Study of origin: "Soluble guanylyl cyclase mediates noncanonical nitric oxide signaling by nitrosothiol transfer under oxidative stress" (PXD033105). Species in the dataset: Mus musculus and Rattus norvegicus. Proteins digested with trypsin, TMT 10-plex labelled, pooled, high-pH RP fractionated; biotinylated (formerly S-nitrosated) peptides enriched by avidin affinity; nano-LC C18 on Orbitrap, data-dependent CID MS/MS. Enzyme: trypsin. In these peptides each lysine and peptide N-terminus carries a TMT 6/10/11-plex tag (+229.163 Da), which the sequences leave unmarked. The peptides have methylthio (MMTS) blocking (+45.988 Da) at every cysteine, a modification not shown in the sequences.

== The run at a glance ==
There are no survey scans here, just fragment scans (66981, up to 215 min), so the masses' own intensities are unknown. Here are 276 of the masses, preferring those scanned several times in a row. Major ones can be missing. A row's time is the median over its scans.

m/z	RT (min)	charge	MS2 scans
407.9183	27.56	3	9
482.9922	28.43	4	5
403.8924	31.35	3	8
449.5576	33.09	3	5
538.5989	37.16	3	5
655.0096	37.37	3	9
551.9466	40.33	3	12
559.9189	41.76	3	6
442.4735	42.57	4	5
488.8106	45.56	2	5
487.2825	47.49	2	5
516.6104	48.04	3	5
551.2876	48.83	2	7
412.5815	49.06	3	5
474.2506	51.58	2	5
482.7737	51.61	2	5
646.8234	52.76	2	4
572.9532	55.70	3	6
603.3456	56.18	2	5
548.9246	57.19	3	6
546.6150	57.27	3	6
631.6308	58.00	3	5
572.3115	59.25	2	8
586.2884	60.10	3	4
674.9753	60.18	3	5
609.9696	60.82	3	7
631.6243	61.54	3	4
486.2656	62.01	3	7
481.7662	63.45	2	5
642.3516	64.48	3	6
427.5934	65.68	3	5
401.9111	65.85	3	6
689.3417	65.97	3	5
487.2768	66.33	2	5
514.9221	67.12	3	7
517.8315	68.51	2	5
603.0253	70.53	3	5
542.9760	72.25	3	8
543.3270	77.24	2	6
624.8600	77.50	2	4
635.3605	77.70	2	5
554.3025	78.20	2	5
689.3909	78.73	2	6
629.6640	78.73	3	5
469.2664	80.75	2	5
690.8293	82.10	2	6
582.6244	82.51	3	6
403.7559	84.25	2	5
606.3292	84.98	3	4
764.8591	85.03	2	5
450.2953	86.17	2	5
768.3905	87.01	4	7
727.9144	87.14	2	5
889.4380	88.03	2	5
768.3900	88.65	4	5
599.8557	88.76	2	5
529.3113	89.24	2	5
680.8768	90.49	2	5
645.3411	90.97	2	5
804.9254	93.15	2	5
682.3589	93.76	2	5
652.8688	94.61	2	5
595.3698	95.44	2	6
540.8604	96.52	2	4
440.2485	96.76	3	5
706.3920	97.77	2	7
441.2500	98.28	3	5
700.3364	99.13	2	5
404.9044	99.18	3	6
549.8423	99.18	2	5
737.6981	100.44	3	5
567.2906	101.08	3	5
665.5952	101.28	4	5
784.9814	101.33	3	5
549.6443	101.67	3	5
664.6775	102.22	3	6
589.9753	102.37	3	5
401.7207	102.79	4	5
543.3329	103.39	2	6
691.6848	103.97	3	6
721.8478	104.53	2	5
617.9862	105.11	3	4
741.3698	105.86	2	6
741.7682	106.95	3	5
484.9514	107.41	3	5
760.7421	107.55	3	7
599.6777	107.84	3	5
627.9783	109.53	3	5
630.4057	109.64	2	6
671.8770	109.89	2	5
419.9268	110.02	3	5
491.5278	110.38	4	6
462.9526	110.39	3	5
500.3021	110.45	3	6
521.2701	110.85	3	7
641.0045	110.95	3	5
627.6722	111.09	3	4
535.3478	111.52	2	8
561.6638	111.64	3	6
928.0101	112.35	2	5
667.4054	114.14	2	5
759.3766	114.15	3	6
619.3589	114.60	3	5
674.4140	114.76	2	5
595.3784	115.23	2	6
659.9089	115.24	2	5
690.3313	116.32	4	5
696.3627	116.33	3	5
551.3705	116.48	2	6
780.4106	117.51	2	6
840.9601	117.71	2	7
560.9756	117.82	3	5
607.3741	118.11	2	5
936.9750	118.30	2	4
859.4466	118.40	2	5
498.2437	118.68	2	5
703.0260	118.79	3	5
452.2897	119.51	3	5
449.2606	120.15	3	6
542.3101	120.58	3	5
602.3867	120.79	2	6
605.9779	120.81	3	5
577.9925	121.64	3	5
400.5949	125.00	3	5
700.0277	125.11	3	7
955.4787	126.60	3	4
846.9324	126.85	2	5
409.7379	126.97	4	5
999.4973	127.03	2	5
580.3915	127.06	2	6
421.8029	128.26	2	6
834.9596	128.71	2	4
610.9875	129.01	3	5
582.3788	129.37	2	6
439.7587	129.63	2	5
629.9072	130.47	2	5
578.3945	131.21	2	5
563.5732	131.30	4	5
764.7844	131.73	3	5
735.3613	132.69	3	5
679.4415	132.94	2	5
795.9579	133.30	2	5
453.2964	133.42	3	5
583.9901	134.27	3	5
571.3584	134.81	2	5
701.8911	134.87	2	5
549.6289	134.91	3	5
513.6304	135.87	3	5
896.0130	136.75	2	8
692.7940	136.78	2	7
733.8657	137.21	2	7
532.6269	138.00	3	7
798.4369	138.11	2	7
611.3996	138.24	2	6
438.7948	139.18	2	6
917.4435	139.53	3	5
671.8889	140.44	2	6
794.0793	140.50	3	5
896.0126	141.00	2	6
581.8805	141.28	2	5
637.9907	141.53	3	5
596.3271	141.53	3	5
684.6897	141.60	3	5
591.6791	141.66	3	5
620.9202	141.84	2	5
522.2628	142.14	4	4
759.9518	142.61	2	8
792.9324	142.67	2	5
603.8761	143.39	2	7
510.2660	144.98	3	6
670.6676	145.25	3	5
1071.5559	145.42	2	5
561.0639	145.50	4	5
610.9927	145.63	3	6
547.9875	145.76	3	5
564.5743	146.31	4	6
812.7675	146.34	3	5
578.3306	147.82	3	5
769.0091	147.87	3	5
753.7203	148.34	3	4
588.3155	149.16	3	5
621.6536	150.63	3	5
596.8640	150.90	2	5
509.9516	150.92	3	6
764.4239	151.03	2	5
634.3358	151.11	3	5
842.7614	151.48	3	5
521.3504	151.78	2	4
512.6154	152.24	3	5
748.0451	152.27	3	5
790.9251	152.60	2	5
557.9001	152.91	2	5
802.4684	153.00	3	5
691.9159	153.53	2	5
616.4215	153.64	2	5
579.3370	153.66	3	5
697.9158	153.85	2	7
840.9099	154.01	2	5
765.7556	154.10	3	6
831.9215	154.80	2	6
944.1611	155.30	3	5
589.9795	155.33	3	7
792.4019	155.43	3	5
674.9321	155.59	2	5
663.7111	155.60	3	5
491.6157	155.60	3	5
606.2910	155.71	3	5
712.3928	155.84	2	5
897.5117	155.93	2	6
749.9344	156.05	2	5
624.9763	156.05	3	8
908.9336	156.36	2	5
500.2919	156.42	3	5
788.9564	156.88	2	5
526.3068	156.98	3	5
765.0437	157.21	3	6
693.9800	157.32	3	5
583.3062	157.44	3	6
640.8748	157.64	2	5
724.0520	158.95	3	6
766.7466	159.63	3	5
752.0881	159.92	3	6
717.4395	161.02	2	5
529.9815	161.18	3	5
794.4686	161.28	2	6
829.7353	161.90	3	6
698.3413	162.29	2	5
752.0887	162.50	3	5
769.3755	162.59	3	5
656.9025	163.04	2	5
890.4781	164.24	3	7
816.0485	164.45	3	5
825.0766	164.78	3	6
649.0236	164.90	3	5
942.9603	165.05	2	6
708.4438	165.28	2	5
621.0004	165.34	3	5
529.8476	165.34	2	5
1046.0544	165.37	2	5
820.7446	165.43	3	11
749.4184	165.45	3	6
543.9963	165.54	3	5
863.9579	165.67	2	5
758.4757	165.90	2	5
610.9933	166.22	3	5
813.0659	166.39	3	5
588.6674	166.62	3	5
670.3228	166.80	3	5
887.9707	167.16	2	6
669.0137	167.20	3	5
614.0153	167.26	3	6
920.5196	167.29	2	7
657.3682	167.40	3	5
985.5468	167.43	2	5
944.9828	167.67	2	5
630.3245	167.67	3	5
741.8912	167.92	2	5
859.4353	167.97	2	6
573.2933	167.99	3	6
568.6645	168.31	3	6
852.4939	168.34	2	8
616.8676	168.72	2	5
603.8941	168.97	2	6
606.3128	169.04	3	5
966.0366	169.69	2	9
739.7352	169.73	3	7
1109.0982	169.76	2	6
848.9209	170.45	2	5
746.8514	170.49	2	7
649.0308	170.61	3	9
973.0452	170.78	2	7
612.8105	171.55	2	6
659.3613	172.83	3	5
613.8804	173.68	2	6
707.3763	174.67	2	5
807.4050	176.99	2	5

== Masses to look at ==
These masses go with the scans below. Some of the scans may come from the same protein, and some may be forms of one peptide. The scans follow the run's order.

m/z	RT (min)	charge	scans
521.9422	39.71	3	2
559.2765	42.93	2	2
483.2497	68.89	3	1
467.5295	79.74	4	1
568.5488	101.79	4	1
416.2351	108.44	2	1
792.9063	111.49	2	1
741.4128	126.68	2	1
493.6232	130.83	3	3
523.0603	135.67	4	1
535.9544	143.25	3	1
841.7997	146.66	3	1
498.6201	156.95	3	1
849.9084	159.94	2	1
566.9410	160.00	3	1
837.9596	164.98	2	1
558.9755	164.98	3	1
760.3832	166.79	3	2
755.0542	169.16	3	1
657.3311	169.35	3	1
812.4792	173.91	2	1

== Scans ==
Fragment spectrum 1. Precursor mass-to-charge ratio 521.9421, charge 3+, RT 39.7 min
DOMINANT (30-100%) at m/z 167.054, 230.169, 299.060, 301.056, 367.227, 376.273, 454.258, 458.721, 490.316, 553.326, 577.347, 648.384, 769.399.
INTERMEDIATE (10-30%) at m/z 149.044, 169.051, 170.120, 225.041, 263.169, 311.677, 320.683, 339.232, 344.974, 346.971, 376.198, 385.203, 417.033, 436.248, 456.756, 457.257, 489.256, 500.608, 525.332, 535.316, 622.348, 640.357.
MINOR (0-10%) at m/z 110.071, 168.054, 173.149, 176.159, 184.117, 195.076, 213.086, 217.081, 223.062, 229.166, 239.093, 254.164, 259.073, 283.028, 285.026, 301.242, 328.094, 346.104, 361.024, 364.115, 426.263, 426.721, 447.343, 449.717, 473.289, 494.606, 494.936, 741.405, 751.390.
Putative peptide: HSVSEM[+15.9949]ASNK - confident
Source protein: 3',5'-cyclic-AMP phosphodiesterase 4D (Pde4d, P14270, Rattus norvegicus)
Explained peaks: immonium H = 110.07; b1++ = 184.12; SE internal = 217.08; whole tag = 230.17; b4-H2O++ = 311.68; b4++ = 320.68; a1 = 339.23; SEM[+15.9949]-H2O internal = 346.10; SEM[+15.9949] internal = 364.12; b1 = 367.23; b5-H2O++ = 376.20; y1 = 376.27; b5++ = 385.20; a2 = 426.26; b2-H2O = 436.25; b6-H2O++ = 449.72; b2 = 454.26; b6++ = 458.72; y2-NH3 = 473.29; y2 = 490.32; p-CH4SO+++ = 500.61; a3 = 525.33; b3-H2O = 535.32; b3 = 553.33; y3 = 577.35; b4-H2O = 622.35; b4 = 640.36; y4 = 648.38; a5 = 741.41; b5-H2O = 751.39; b5 = 769.40

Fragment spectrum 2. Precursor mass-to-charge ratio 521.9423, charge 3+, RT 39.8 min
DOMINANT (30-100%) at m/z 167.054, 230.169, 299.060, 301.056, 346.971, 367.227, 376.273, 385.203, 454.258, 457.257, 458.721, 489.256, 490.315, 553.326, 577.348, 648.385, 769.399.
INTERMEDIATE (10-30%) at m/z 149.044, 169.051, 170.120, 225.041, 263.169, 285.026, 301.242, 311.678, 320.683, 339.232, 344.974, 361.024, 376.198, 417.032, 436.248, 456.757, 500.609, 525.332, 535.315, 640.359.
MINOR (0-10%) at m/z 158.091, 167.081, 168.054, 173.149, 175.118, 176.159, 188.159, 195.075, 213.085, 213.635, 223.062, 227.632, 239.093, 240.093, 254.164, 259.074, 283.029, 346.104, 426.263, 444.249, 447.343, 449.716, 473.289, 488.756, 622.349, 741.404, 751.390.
The same precursor as scan 1 and at about the same time. The peaks in common include that scan's b4++, b5, b5++, b6++, y1, y2, y3 and y4.
Putative peptide: HSVSEM[+15.9949]ASNK - confident
Source protein: 3',5'-cyclic-AMP phosphodiesterase 4D (Pde4d, P14270, Rattus norvegicus)
Explained peaks: b2++ = 227.63; whole tag = 230.17; b4-H2O++ = 311.68; b4++ = 320.68; a1 = 339.23; b1 = 367.23; b5-H2O++ = 376.20; y1 = 376.27; b5++ = 385.20; a2 = 426.26; b2-H2O = 436.25; b6-H2O++ = 449.72; b2 = 454.26; b6++ = 458.72; y2-NH3 = 473.29; y2 = 490.32; p-CH4SO+++ = 500.61; a3 = 525.33; b3-H2O = 535.32; b3 = 553.33; y3 = 577.35; b4-H2O = 622.35; b4 = 640.36; y4 = 648.39; a5 = 741.40; b5-H2O = 751.39; b5 = 769.40

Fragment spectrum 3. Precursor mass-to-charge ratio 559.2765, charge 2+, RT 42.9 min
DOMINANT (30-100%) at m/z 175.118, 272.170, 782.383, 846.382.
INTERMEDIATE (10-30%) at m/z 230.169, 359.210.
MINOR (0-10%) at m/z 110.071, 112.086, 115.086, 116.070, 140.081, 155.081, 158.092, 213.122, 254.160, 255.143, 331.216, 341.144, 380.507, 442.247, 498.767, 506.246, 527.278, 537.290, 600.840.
Putative peptide: EM[+15.9949]PQDPR - confident
Source protein: Small glutamine-rich tetratricopeptide repeat-containing protein alpha (Sgta, O70593, Rattus norvegicus)
Explained peaks: immonium R-NH3 = 112.09; y1-NH3 = 158.09; y1 = 175.12; whole tag = 230.17; y2-H2O = 254.16; y2-NH3 = 255.14; y2 = 272.17; a1 = 331.22; PQD internal = 341.14; b1 = 359.21; b2-CH4SO = 442.25; b2 = 506.25; p-CH4SO++ = 527.28; b5-CH4SO = 782.38; b5 = 846.38

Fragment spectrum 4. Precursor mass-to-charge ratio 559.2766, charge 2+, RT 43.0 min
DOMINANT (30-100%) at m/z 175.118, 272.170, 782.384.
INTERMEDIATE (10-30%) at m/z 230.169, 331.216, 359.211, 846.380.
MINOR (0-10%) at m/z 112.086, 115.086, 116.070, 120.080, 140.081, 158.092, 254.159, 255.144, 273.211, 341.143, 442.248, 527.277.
The same precursor as scan 3 and at about the same time. The peaks in common include scan 3's b1, b5, y1 and y2.
Putative peptide: EM[+15.9949]PQDPR - confident
Source protein: Small glutamine-rich tetratricopeptide repeat-containing protein alpha (Sgta, O70593, Rattus norvegicus)
Explained peaks: immonium R-NH3 = 112.09; y1-NH3 = 158.09; y1 = 175.12; whole tag = 230.17; y2-H2O = 254.16; y2-NH3 = 255.14; y2 = 272.17; a1 = 331.22; PQD internal = 341.14; b1 = 359.21; b2-CH4SO = 442.25; p-CH4SO++ = 527.28; b5-CH4SO = 782.38; b5 = 846.38

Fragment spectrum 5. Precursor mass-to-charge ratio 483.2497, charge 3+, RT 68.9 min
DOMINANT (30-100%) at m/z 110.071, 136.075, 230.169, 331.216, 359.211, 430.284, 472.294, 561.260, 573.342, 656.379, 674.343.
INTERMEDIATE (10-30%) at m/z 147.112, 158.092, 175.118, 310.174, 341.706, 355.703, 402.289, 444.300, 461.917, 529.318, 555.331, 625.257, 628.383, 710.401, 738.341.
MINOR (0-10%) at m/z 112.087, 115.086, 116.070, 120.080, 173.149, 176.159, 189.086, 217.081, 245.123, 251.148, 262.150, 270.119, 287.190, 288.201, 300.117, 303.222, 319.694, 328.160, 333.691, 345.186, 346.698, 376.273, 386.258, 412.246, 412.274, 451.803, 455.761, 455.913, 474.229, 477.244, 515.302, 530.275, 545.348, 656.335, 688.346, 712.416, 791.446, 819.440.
Putative peptide: ELTHLSEM[+15.9949]SR - confident
Source protein: 3',5'-cyclic-AMP phosphodiesterase 4D (Pde4d, P14270, Rattus norvegicus) (or a close relative)
Explained peaks: immonium H = 110.07; immonium R-NH3 = 112.09; y1-NH3 = 158.09; y1 = 175.12; SE-CO internal = 189.09; SE internal = 217.08; whole tag = 230.17; y2-NH3 = 245.12; HL internal = 251.15; y2 = 262.15; a1 = 331.22; y3-CH4SO = 345.19; b4-H2O++ = 346.70; b4++ = 355.70; b1 = 359.21; b5++ = 412.25; a2 = 444.30; b6++ = 455.76; p-CH4SO+++ = 461.92; b2 = 472.29; y4-CH4SO = 474.23; p-H2O+++ = 477.24; a3 = 545.35; b3-H2O = 555.33; y5-CH4SO = 561.26; b3 = 573.34; y5 = 625.26; y6-CH4SO = 674.34; b4 = 710.40; y6 = 738.34

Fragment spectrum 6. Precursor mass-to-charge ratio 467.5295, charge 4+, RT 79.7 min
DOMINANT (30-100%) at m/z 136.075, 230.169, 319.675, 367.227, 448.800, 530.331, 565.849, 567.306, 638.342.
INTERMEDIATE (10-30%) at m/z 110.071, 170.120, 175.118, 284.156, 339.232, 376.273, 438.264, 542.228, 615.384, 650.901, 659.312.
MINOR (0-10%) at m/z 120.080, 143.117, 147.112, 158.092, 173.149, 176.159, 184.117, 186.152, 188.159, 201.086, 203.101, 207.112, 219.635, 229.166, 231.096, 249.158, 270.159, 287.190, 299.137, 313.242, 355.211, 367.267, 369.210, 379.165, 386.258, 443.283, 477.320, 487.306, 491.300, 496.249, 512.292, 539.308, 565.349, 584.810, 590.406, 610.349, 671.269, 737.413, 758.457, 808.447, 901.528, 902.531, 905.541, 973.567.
Putative peptide: HAEAVAYYKK - confident
Source protein: Small glutamine-rich tetratricopeptide repeat-containing protein alpha (Sgta, O70593, Rattus norvegicus)
Explained peaks: immonium H = 110.07; immonium Y = 136.08; b1++ = 184.12; AE internal = 201.09; b2++ = 219.64; whole tag = 230.17; b3++ = 284.16; b4++ = 319.68; a1 = 339.23; b1 = 367.23; y2++ = 367.27; b5++ = 369.21; y1 = 376.27; b2 = 438.26; y3++ = 448.80; y4++ = 530.33; a3 = 539.31; y5++ = 565.85; b3 = 567.31; a4 = 610.35; y6++ = 615.38; b4 = 638.34; y7++ = 650.90; b5 = 737.41; b6 = 808.45

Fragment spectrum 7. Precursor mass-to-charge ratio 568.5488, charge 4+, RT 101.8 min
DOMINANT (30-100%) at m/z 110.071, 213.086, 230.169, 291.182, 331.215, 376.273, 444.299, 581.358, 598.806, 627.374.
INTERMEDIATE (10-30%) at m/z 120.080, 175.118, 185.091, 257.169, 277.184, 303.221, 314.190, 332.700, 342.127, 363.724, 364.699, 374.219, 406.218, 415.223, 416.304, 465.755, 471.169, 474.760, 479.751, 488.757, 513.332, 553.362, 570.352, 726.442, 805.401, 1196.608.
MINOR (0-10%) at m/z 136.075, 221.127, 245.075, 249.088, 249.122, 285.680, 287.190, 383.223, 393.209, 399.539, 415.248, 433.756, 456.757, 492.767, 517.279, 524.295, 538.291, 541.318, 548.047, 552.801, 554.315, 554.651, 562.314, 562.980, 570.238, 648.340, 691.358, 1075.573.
Putative peptide: TIHM[+15.9949]TFVPDEEVGGHK - confident
Source protein: Aminoacylase-1A (Acy1a, Q6AYS7, Rattus norvegicus) (or a close relative)
Explained peaks: immonium H = 110.07; immonium F = 120.08; PD-CO internal = 185.09; PD internal = 213.09; TF-CO internal = 221.13; whole tag = 230.17; DE internal = 245.08; M[+15.9949]T internal = 249.09; TF internal = 249.12; y2++ = 257.17; y3++ = 285.68; b3++ = 291.18; a1 = 303.22; y4++ = 314.19; b1 = 331.22; PDE internal = 342.13; y5++ = 363.72; b4++ = 364.70; y1 = 376.27; y9+++ = 399.54; b5-H2O++ = 406.22; b5++ = 415.22; a2 = 416.30; b2 = 444.30; PDEE internal = 471.17; b6-H2O++ = 479.75; b6++ = 488.76; y7++ = 492.77; y2 = 513.33; b7++ = 538.29; a3 = 553.36; PDEEV internal = 570.24; y3 = 570.35; b3 = 581.36; y9++ = 598.81; y4 = 627.37; y10++ = 648.34; y5 = 726.44; b7 = 1075.57; y9 = 1196.61

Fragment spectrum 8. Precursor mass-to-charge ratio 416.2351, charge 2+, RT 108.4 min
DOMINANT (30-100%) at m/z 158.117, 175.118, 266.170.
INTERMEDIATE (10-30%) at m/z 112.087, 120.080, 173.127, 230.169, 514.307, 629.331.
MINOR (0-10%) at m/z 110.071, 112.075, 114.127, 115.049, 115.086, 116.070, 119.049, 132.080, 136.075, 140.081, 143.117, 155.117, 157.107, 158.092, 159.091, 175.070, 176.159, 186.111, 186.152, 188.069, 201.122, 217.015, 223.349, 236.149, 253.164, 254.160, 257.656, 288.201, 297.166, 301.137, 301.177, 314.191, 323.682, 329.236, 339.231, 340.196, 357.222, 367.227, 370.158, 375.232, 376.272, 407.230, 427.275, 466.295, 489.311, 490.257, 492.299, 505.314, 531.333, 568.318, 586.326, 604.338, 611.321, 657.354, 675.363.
Putative peptide: no peptide assigned

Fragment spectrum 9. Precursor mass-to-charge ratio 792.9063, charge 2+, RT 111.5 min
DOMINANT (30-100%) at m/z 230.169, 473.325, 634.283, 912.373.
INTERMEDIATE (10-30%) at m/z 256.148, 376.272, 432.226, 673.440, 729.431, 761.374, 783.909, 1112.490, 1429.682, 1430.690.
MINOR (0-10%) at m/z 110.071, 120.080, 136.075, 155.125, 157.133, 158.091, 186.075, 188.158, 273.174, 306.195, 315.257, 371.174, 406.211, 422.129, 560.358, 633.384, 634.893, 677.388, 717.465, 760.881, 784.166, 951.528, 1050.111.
Putative peptide: SDSDYDLSPK - confident
Source protein: 3',5'-cyclic-AMP phosphodiesterase 4D (Pde4d, P14270, Rattus norvegicus) (or a close relative)
Explained peaks: immonium Y = 136.08; whole tag = 230.17; y1 = 376.27; b2 = 432.23; y2 = 473.33; y3 = 560.36; b4 = 634.28; y4 = 673.44; p-H2O++ = 783.91; b6 = 912.37; y6 = 951.53; b8 = 1112.49

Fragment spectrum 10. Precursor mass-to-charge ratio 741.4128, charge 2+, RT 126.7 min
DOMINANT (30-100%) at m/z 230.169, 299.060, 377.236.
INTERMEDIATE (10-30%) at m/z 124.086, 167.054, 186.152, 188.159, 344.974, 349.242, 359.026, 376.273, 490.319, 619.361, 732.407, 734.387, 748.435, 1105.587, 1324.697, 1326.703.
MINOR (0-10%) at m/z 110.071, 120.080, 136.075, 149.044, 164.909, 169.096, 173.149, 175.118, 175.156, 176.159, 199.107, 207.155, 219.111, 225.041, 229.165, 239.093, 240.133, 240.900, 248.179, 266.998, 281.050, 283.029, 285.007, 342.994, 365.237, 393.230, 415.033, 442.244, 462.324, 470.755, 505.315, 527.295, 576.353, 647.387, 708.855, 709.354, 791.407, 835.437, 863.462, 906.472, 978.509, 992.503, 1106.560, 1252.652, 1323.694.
Putative peptide: FIEDTAAEK - confident
Source protein: Aminoacylase-1A (Acy1a, Q6AYS7, Rattus norvegicus) (or a close relative)
Explained peaks: immonium F = 120.08; whole tag = 230.17; a1 = 349.24; y1 = 376.27; b1 = 377.24; a2 = 462.32; b2 = 490.32; y2 = 505.32; y3 = 576.35; b3 = 619.36; y4 = 647.39; p-H2O++ = 732.41; b4 = 734.39; y5 = 748.44; b5 = 835.44; y6 = 863.46; b6 = 906.47; y7 = 992.50; y8 = 1105.59

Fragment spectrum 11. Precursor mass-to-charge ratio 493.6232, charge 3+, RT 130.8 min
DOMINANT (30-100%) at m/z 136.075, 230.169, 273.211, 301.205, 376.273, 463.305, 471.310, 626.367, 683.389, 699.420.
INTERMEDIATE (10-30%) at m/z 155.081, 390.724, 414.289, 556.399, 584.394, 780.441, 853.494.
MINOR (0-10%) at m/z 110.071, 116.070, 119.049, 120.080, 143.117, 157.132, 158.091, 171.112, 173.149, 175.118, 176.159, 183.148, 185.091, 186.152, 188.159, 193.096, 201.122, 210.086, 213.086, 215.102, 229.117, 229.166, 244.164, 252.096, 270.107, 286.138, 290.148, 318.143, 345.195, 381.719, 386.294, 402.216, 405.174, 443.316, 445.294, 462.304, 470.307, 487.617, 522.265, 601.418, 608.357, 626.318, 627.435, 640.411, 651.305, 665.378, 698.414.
Putative peptide: AIGIDPGYSK - confident
Source protein: Small glutamine-rich tetratricopeptide repeat-containing protein alpha (Sgta, O70593, Rattus norvegicus)
Explained peaks: immonium Y = 136.08; IG-CO internal = 143.12; PG internal = 155.08; IG internal = 171.11; DP-CO internal = 185.09; ID-CO internal = 201.12; DP internal = 213.09; ID internal = 229.12; whole tag = 230.17; DPG internal = 270.11; a1 = 273.21; GID internal = 286.14; b1 = 301.21; PGY internal = 318.14; y1 = 376.27; y5-H2O++ = 381.72; a2 = 386.29; y5++ = 390.72; PGYS internal = 405.17; b2 = 414.29; a3 = 443.32; y2-H2O = 445.29; y2 = 463.31; b3 = 471.31; p-H2O+++ = 487.62; a4 = 556.40; b4 = 584.39; y3-H2O = 608.36; y3 = 626.37; y4-H2O = 665.38; y4 = 683.39; b5 = 699.42; y5 = 780.44; b7 = 853.49

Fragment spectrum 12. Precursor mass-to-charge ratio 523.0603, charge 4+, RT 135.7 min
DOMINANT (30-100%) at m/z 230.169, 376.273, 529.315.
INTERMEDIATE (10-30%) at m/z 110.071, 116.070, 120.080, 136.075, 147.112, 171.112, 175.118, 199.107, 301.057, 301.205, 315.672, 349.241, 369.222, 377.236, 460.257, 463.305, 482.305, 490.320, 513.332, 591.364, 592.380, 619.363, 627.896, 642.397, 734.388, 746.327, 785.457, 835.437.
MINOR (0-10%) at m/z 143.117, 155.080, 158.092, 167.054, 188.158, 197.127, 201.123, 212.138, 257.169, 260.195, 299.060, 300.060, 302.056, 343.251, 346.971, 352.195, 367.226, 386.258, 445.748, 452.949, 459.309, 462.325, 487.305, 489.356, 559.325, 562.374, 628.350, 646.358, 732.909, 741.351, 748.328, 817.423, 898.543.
Against scan 10, the neutral mass is about 607.40 Da heavier. The peaks in common include scan 10's b1, b2, b3, b4, b5 and y1.
Putative peptide: FIEDTAAEKLHK - confident
Source protein: Aminoacylase-1A (Acy1a, Q6AYS7, Rattus norvegicus) (or a close relative)
Explained peaks: immonium H = 110.07; immonium F = 120.08; whole tag = 230.17; y2++ = 257.17; a1 = 349.24; y1 = 376.27; b1 = 377.24; a2 = 462.33; b2 = 490.32; y2 = 513.33; a3 = 591.36; y6++ = 592.38; b3 = 619.36; y7++ = 627.90; b4 = 734.39; b5-H2O = 817.42; b5 = 835.44

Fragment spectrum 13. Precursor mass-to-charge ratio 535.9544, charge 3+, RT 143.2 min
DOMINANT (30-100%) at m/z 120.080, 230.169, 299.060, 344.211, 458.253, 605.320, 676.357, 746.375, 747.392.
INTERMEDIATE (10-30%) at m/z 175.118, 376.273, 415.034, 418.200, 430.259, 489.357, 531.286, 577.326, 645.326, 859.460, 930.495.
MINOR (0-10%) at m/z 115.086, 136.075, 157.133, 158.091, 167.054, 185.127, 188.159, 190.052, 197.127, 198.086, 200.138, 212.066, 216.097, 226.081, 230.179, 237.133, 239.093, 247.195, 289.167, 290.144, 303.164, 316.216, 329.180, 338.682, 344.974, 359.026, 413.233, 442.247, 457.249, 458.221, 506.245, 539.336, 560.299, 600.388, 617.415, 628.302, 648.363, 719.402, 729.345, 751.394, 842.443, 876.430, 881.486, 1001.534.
Putative peptide: NNFAALTNLQDR - confident
Source protein: 3',5'-cyclic-AMP phosphodiesterase 4D (Pde4d, P14270, Rattus norvegicus)
Explained peaks: immonium F = 120.08; AL-CO internal = 157.13; y1-NH3 = 158.09; y1 = 175.12; AL internal = 185.13; TN-H2O internal = 198.09; TN internal = 216.10; whole tag = 230.17; y2 = 290.14; a1 = 316.22; LTN internal = 329.18; b1 = 344.21; y3 = 418.20; a2 = 430.26; b2 = 458.25; y4 = 531.29; a3 = 577.33; b3 = 605.32; y5-NH3 = 628.30; y5 = 645.33; a4 = 648.36; b4 = 676.36; a5 = 719.40; y6-NH3 = 729.35; y6 = 746.38; b5 = 747.39; y7 = 859.46; y8 = 930.50; y9 = 1001.53

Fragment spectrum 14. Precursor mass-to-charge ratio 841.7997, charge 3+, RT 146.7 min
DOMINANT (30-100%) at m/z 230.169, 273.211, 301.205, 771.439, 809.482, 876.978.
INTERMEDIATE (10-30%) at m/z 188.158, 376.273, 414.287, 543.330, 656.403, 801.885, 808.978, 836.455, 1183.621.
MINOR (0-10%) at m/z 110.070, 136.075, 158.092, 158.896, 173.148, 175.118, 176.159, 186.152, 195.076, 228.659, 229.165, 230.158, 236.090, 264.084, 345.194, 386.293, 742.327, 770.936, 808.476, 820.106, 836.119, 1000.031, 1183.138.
Putative peptide: ALELDPDNDTYKSNLK - fairly confident
Source protein: Small glutamine-rich tetratricopeptide repeat-containing protein alpha (Sgta, O70593, Rattus norvegicus)
Explained peaks: immonium Y = 136.08; whole tag = 230.17; a1 = 273.21; b1 = 301.21; y1 = 376.27; a2 = 386.29; b2 = 414.29; b3 = 543.33; y7++ = 656.40; y9++ = 770.94; b5 = 771.44; p-NH3+++ = 836.12; p-NH3+++ iso1 = 836.46; y11++ = 876.98

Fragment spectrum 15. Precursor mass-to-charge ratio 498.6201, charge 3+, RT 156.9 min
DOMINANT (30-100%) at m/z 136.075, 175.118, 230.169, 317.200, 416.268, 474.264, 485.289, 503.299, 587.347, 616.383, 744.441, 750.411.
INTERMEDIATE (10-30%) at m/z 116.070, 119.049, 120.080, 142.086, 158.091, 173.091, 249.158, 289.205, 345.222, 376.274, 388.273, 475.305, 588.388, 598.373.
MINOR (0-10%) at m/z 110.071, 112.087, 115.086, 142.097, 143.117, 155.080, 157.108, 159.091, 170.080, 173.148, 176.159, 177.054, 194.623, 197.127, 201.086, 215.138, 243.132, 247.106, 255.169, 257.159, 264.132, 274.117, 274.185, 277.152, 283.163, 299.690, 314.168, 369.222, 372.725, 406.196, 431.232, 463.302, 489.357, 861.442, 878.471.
Putative peptide: SVSIQYLEAVR - confident
Source protein: Aminoacylase-1A (Acy1a, Q6AYS7, Rattus norvegicus) (or a close relative)
Explained peaks: immonium R-NH3 = 112.09; immonium Y = 136.08; y1-H2O = 157.11; y1-NH3 = 158.09; EA-CO internal = 173.09; y1 = 175.12; EA internal = 201.09; LE-CO internal = 215.14; whole tag = 230.17; LE internal = 243.13; YL-CO internal = 249.16; y2-NH3 = 257.16; y2 = 274.19; YL internal = 277.15; a1 = 289.21; LEA internal = 314.17; b1 = 317.20; y3 = 345.22; a2 = 388.27; YLE internal = 406.20; b2 = 416.27; y4 = 474.26; a3 = 475.31; b3-H2O = 485.29; b3 = 503.30; y5 = 587.35; a4 = 588.39; b4-H2O = 598.37; b4 = 616.38; b5 = 744.44; y6 = 750.41; y7-NH3 = 861.44; y7 = 878.47

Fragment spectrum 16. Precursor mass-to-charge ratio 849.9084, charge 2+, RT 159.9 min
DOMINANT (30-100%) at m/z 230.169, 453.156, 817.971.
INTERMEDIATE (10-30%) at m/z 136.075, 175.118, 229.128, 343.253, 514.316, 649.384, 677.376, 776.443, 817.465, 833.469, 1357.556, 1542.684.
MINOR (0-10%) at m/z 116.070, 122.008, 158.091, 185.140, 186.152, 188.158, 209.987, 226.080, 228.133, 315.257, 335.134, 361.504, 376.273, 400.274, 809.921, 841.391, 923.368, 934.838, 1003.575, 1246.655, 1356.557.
Putative peptide: LGNYVGAVQDCER - confident
Source protein: Small glutamine-rich tetratricopeptide repeat-containing protein alpha (Sgta, O70593, Rattus norvegicus)
Explained peaks: immonium Y = 136.08; y1-NH3 = 158.09; y1 = 175.12; VQ internal = 228.13; whole tag = 230.17; a1 = 315.26; GNY internal = 335.13; b1 = 343.25; b2 = 400.27; y3 = 453.16; b3 = 514.32; a4 = 649.38; b4 = 677.38; b5 = 776.44; b6 = 833.47; p-NH3++ = 841.39; y8 = 923.37; b8 = 1003.58; b10 = 1246.66; y12 = 1356.56

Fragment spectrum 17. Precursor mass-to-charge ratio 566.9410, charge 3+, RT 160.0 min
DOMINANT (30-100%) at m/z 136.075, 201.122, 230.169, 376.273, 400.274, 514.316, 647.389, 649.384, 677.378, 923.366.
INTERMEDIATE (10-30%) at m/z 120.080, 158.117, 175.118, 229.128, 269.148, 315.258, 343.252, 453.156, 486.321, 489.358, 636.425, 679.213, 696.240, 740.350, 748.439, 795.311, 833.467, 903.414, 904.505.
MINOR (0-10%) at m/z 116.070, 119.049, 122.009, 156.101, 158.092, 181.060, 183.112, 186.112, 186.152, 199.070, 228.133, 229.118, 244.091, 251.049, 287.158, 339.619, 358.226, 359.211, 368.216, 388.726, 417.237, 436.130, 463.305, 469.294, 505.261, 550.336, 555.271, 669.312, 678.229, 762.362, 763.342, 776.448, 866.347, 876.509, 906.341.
The same neutral mass as scan 16, at another charge and at about the same time. The peaks in common include that scan's b2, b3, b4, b5, b6, y1, y3 and y8.
Putative peptide: LGNYVGAVQDCER - confident
Source protein: Small glutamine-rich tetratricopeptide repeat-containing protein alpha (Sgta, O70593, Rattus norvegicus)
Explained peaks: immonium Y = 136.08; y1-NH3 = 158.09; y1 = 175.12; VQ internal = 228.13; whole tag = 230.17; QD internal = 244.09; a1 = 315.26; y5-H2O++ = 339.62; b1 = 343.25; b2 = 400.27; y3-NH3 = 436.13; y3 = 453.16; a3 = 486.32; b3 = 514.32; a4 = 649.38; b4 = 677.38; y5-H2O = 678.23; y5-NH3 = 679.21; y5 = 696.24; b5 = 776.45; y6 = 795.31; b6 = 833.47; y7 = 866.35; a7 = 876.51; b7 = 904.51; y8-NH3 = 906.34; y8 = 923.37

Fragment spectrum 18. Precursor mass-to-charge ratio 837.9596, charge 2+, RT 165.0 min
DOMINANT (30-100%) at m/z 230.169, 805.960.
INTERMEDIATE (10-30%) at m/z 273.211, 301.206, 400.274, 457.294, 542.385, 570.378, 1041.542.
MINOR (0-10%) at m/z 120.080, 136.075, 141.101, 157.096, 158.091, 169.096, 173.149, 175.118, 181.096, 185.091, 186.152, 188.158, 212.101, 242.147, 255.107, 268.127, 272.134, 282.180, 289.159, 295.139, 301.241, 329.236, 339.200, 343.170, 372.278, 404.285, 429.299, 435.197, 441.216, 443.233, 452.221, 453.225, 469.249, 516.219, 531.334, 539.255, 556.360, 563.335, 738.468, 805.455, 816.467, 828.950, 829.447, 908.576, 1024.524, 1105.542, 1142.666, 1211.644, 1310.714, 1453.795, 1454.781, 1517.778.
Putative peptide: AVGIPALGFSPM[+15.9949]NR - confident
Source protein: Aminoacylase-1A (Acy1a, Q6AYS7, Rattus norvegicus) (or a close relative)
Explained peaks: immonium F = 120.08; y1-NH3 = 158.09; y1 = 175.12; whole tag = 230.17; ALG internal = 242.15; y2-NH3 = 272.13; a1 = 273.21; IPA internal = 282.18; y2 = 289.16; b1 = 301.21; GIPA internal = 339.20; a2 = 372.28; b2 = 400.27; a3 = 429.30; b3 = 457.29; y4-CH4SO = 469.25; y4-NH3 = 516.22; a4 = 542.39; b4 = 570.38; b6 = 738.47; p-CH4SO++ = 805.96; p-H2O++ = 828.95; p-NH3++ = 829.45; b8 = 908.58; y10-CH4SO = 1041.54; y10 = 1105.54; b10 = 1142.67; y12-CH4SO = 1211.64; y13-CH4SO = 1310.71

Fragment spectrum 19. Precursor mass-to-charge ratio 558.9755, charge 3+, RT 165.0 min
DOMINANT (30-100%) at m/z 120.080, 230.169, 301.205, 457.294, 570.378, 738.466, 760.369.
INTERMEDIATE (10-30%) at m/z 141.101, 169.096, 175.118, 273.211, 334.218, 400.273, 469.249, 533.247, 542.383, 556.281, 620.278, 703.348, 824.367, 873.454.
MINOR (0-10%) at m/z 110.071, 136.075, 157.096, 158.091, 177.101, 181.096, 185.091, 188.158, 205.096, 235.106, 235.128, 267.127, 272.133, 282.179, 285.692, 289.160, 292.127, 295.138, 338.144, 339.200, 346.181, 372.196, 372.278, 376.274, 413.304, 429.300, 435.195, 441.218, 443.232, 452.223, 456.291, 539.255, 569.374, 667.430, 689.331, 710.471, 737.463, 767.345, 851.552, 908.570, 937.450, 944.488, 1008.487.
Same neutral mass as scan 18, in a different charge state and at about the same time. Shared peaks include that scan's b1, b2, b3, b4, b6, b8, y1 and y2.
Putative peptide: AVGIPALGFSPM[+15.9949]NR - confident
Source protein: Aminoacylase-1A (Acy1a, Q6AYS7, Rattus norvegicus) (or a close relative)
Explained peaks: immonium F = 120.08; PA-CO internal = 141.10; VG internal = 157.10; y1-NH3 = 158.09; PA internal = 169.10; y1 = 175.12; GF-CO internal = 177.10; SP internal = 185.09; GF internal = 205.10; whole tag = 230.17; FS internal = 235.11; y4-CH4SO++ = 235.13; y4++ = 267.13; y2-NH3 = 272.13; a1 = 273.21; IPA internal = 282.18; y2 = 289.16; GFS internal = 292.13; b1 = 301.21; GIPA internal = 339.20; y3-CH4SO = 372.20; a2 = 372.28; b2 = 400.27; a3 = 429.30; b3 = 457.29; y4-CH4SO = 469.25; y4 = 533.25; a4 = 542.38; y5-CH4SO = 556.28; b4 = 570.38; y5 = 620.28; b5 = 667.43; y6-CH4SO = 703.35; a6 = 710.47; b6 = 738.47; y7-CH4SO = 760.37; y6 = 767.35; y7 = 824.37; b7 = 851.55; y8-CH4SO = 873.45; b8 = 908.57; y8 = 937.45; y9-CH4SO = 944.49; y9 = 1008.49

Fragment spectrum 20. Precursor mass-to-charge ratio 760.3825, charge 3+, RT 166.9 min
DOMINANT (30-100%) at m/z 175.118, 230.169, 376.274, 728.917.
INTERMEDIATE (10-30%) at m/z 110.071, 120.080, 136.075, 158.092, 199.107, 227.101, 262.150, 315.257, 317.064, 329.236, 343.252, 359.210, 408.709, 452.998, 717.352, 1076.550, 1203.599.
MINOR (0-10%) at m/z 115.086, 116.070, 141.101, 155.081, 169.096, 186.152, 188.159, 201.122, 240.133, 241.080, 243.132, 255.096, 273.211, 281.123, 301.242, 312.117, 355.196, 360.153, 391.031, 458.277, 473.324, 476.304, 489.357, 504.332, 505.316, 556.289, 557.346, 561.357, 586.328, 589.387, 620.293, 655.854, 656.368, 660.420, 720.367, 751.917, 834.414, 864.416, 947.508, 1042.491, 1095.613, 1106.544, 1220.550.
Putative peptide: EM[+15.9949]NLTLEPEIFPAATDSR - confident
Source protein: Aminoacylase-1A (Acy1a, Q6AYS7, Rattus norvegicus)
Explained peaks: immonium F = 120.08; y1-NH3 = 158.09; y1 = 175.12; whole tag = 230.17; PAA internal = 240.13; y2 = 262.15; b1 = 359.21; y3-NH3 = 360.15; b3-CH4SO = 556.29; b3 = 620.29; y7 = 717.35; b5 = 834.41; y8 = 864.42; b6 = 947.51; b7 = 1076.55; y10 = 1106.54; y11 = 1203.60

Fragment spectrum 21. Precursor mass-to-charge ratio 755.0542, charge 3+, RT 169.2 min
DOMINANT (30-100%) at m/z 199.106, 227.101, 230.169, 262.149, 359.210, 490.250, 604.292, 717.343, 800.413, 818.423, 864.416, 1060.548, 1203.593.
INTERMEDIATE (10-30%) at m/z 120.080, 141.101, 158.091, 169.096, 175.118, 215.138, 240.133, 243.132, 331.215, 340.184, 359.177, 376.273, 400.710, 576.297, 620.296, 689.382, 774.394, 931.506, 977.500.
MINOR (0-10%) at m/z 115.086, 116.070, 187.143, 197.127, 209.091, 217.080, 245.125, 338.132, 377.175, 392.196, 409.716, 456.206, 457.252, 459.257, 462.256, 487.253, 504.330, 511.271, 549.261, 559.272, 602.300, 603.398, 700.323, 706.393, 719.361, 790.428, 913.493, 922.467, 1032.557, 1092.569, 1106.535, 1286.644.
Relative to scan 20, the neutral mass is about 15.98 Da lighter. The peaks in common include scan 20's b1, y1, y2, y7, y8, y10 and y11. Moved by the same mass: scan 20's b5 to 818.42, b6 to 931.51, b7 to 1060.55.
Putative peptide: EMNLTLEPEIFPAATDSR - confident
Source protein: Aminoacylase-1A (Acy1a, Q6AYS7, Rattus norvegicus)
Explained peaks: immonium F = 120.08; PA-CO internal = 141.10; y1-NH3 = 158.09; PA internal = 169.10; y1 = 175.12; LT-CO internal = 187.14; LT-H2O internal = 197.13; EP-CO internal = 199.11; EP-H2O internal = 209.09; LT internal = 215.14; TD internal = 217.08; EP internal = 227.10; whole tag = 230.17; PAA internal = 240.13; LE internal = 243.13; y2-NH3 = 245.13; y2 = 262.15; a1 = 331.22; LEP internal = 340.18; y7++ = 359.18; b1 = 359.21; y3 = 377.18; PAATD internal = 456.21; a2 = 462.26; PEIF internal = 487.25; b2 = 490.25; y5 = 549.26; a3 = 576.30; y11++ = 602.30; b3 = 604.29; y6 = 620.30; y7-NH3 = 700.32; y7 = 717.34; a5 = 790.43; b5-H2O = 800.41; b5 = 818.42; y8 = 864.42; b6-H2O = 913.49; b6 = 931.51; y9 = 977.50; a7 = 1032.56; b7 = 1060.55; y10 = 1106.54; y11 = 1203.59; b9 = 1286.64

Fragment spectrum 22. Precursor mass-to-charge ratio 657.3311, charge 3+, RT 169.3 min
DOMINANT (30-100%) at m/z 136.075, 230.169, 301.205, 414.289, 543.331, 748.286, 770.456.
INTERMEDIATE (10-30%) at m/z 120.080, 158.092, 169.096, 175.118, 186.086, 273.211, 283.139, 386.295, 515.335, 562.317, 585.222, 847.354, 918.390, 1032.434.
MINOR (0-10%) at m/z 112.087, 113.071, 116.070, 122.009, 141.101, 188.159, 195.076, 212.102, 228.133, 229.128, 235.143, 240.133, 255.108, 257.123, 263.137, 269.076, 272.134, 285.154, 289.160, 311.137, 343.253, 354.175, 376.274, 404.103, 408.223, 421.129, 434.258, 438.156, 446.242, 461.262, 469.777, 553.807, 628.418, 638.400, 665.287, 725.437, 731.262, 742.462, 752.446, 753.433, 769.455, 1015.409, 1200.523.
Putative peptide: AIELNPANAVYFCNR - confident
Source protein: Small glutamine-rich tetratricopeptide repeat-containing protein alpha (Sgta, O70593, Rattus norvegicus)
Explained peaks: immonium R-NH3 = 112.09; immonium F = 120.08; immonium Y = 136.08; PA-CO internal = 141.10; y1-NH3 = 158.09; PA internal = 169.10; y1 = 175.12; AN internal = 186.09; NP internal = 212.10; LN internal = 228.13; whole tag = 230.17; VY-CO internal = 235.14; ANA internal = 257.12; VY internal = 263.14; y2-NH3 = 272.13; a1 = 273.21; NPA internal = 283.14; NAV internal = 285.15; y2 = 289.16; b1 = 301.21; YF internal = 311.14; PANA internal = 354.18; a2 = 386.30; b2 = 414.29; y3-NH3 = 421.13; y3 = 438.16; a3 = 515.34; b3 = 543.33; y4 = 585.22; b4-H2O = 638.40; y5-NH3 = 731.26; a5 = 742.46; y5 = 748.29; b5-H2O = 752.45; b5-NH3 = 753.43; b5 = 770.46; y6 = 847.35; y7 = 918.39; y8-NH3 = 1015.41; y8 = 1032.43; y10 = 1200.52

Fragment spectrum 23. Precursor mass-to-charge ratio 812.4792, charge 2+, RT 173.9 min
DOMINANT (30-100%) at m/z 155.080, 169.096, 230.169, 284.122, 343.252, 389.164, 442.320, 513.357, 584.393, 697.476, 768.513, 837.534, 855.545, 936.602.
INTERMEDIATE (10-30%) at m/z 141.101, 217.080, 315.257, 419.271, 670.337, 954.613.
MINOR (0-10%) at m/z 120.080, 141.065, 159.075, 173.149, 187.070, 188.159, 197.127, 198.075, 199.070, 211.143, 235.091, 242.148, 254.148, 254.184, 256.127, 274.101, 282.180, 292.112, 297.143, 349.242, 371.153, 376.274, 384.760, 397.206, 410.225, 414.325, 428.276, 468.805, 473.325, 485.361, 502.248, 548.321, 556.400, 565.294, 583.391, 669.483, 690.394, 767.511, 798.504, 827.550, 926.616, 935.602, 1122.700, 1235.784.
Putative peptide: LVAALASVPALPGES - confident
Source protein: Aminoacylase-1A (Acy1a, Q6AYS7, Rattus norvegicus) (or a close relative)
Explained peaks: AS-H2O internal = 141.07; PA-CO internal = 141.10; PG internal = 155.08; AS internal = 159.08; PA internal = 169.10; GE internal = 187.07; VP internal = 197.13; LP internal = 211.14; y2-H2O = 217.08; whole tag = 230.17; y2 = 235.09; VAA internal = 242.15; y3-H2O = 274.10; PAL internal = 282.18; PGE internal = 284.12; y3 = 292.11; a1 = 315.26; b1 = 343.25; y4-H2O = 371.15; y4 = 389.16; LPGE internal = 397.21; a2 = 414.33; b2 = 442.32; a3 = 485.36; y5 = 502.25; b3 = 513.36; a4 = 556.40; PALPGE internal = 565.29; b4 = 584.39; a5 = 669.48; y7 = 670.34; b5 = 697.48; b6 = 768.51; a7 = 827.55; b7-H2O = 837.53; b7 = 855.55; a8 = 926.62; b8-H2O = 936.60; b8 = 954.61; b10 = 1122.70; b11 = 1235.78

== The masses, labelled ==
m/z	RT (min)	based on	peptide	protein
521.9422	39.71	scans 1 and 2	HSVSEM[+15.9949]ASNK	Pde4d
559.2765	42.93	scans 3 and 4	EM[+15.9949]PQDPR	Sgta
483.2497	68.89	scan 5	ELTHLSEM[+15.9949]SR	Pde4d (or a close relative)
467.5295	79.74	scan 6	HAEAVAYYKK	Sgta
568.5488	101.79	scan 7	TIHM[+15.9949]TFVPDEEVGGHK	Acy1a (or a close relative)
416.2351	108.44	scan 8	unknown	-
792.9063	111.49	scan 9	SDSDYDLSPK	Pde4d (or a close relative)
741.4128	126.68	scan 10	FIEDTAAEK	Acy1a (or a close relative)
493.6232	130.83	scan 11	AIGIDPGYSK	Sgta
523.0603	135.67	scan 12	FIEDTAAEKLHK	Acy1a (or a close relative)
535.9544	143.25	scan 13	NNFAALTNLQDR	Pde4d
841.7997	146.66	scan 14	ALELDPDNDTYKSNLK	Sgta
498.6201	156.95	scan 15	SVSIQYLEAVR	Acy1a (or a close relative)
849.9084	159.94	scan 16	LGNYVGAVQDCER	Sgta
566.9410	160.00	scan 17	LGNYVGAVQDCER	Sgta
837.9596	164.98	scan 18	AVGIPALGFSPM[+15.9949]NR	Acy1a (or a close relative)
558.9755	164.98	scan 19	AVGIPALGFSPM[+15.9949]NR	Acy1a (or a close relative)
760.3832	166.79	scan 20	EM[+15.9949]NLTLEPEIFPAATDSR	Acy1a
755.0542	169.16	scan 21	EMNLTLEPEIFPAATDSR	Acy1a
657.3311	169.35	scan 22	AIELNPANAVYFCNR	Sgta
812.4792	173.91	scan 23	LVAALASVPALPGES	Acy1a (or a close relative)

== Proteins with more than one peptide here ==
- Scans 1, 2, 5, 9 and 13: 4 peptides of 3',5'-cyclic-AMP phosphodiesterase 4D (Pde4d, P14270, Rattus norvegicus). These scans cover residues 190-199, 233-244, 293-302 and 310-319 of its 803 residues. 2 of the peptides could also come from a close relative.
- Scans 3, 4, 6, 11, 14, 16, 17 and 22: 6 peptides of Small glutamine-rich tetratricopeptide repeat-containing protein alpha (Sgta, O70593, Rattus norvegicus). These scans cover residues 70-76, 117-131, 138-160 and 175-200 of its 314 residues.
- Scans 7, 10, 12, 15, 18, 19, 20, 21 and 23: 7 peptides of Aminoacylase-1A (Acy1a, Q6AYS7, Rattus norvegicus). These scans cover residues 116-126, 138-153, 210-221, 333-350, 354-367 and 394-408 of its 408 residues. 6 of the peptides could also come from a close relative.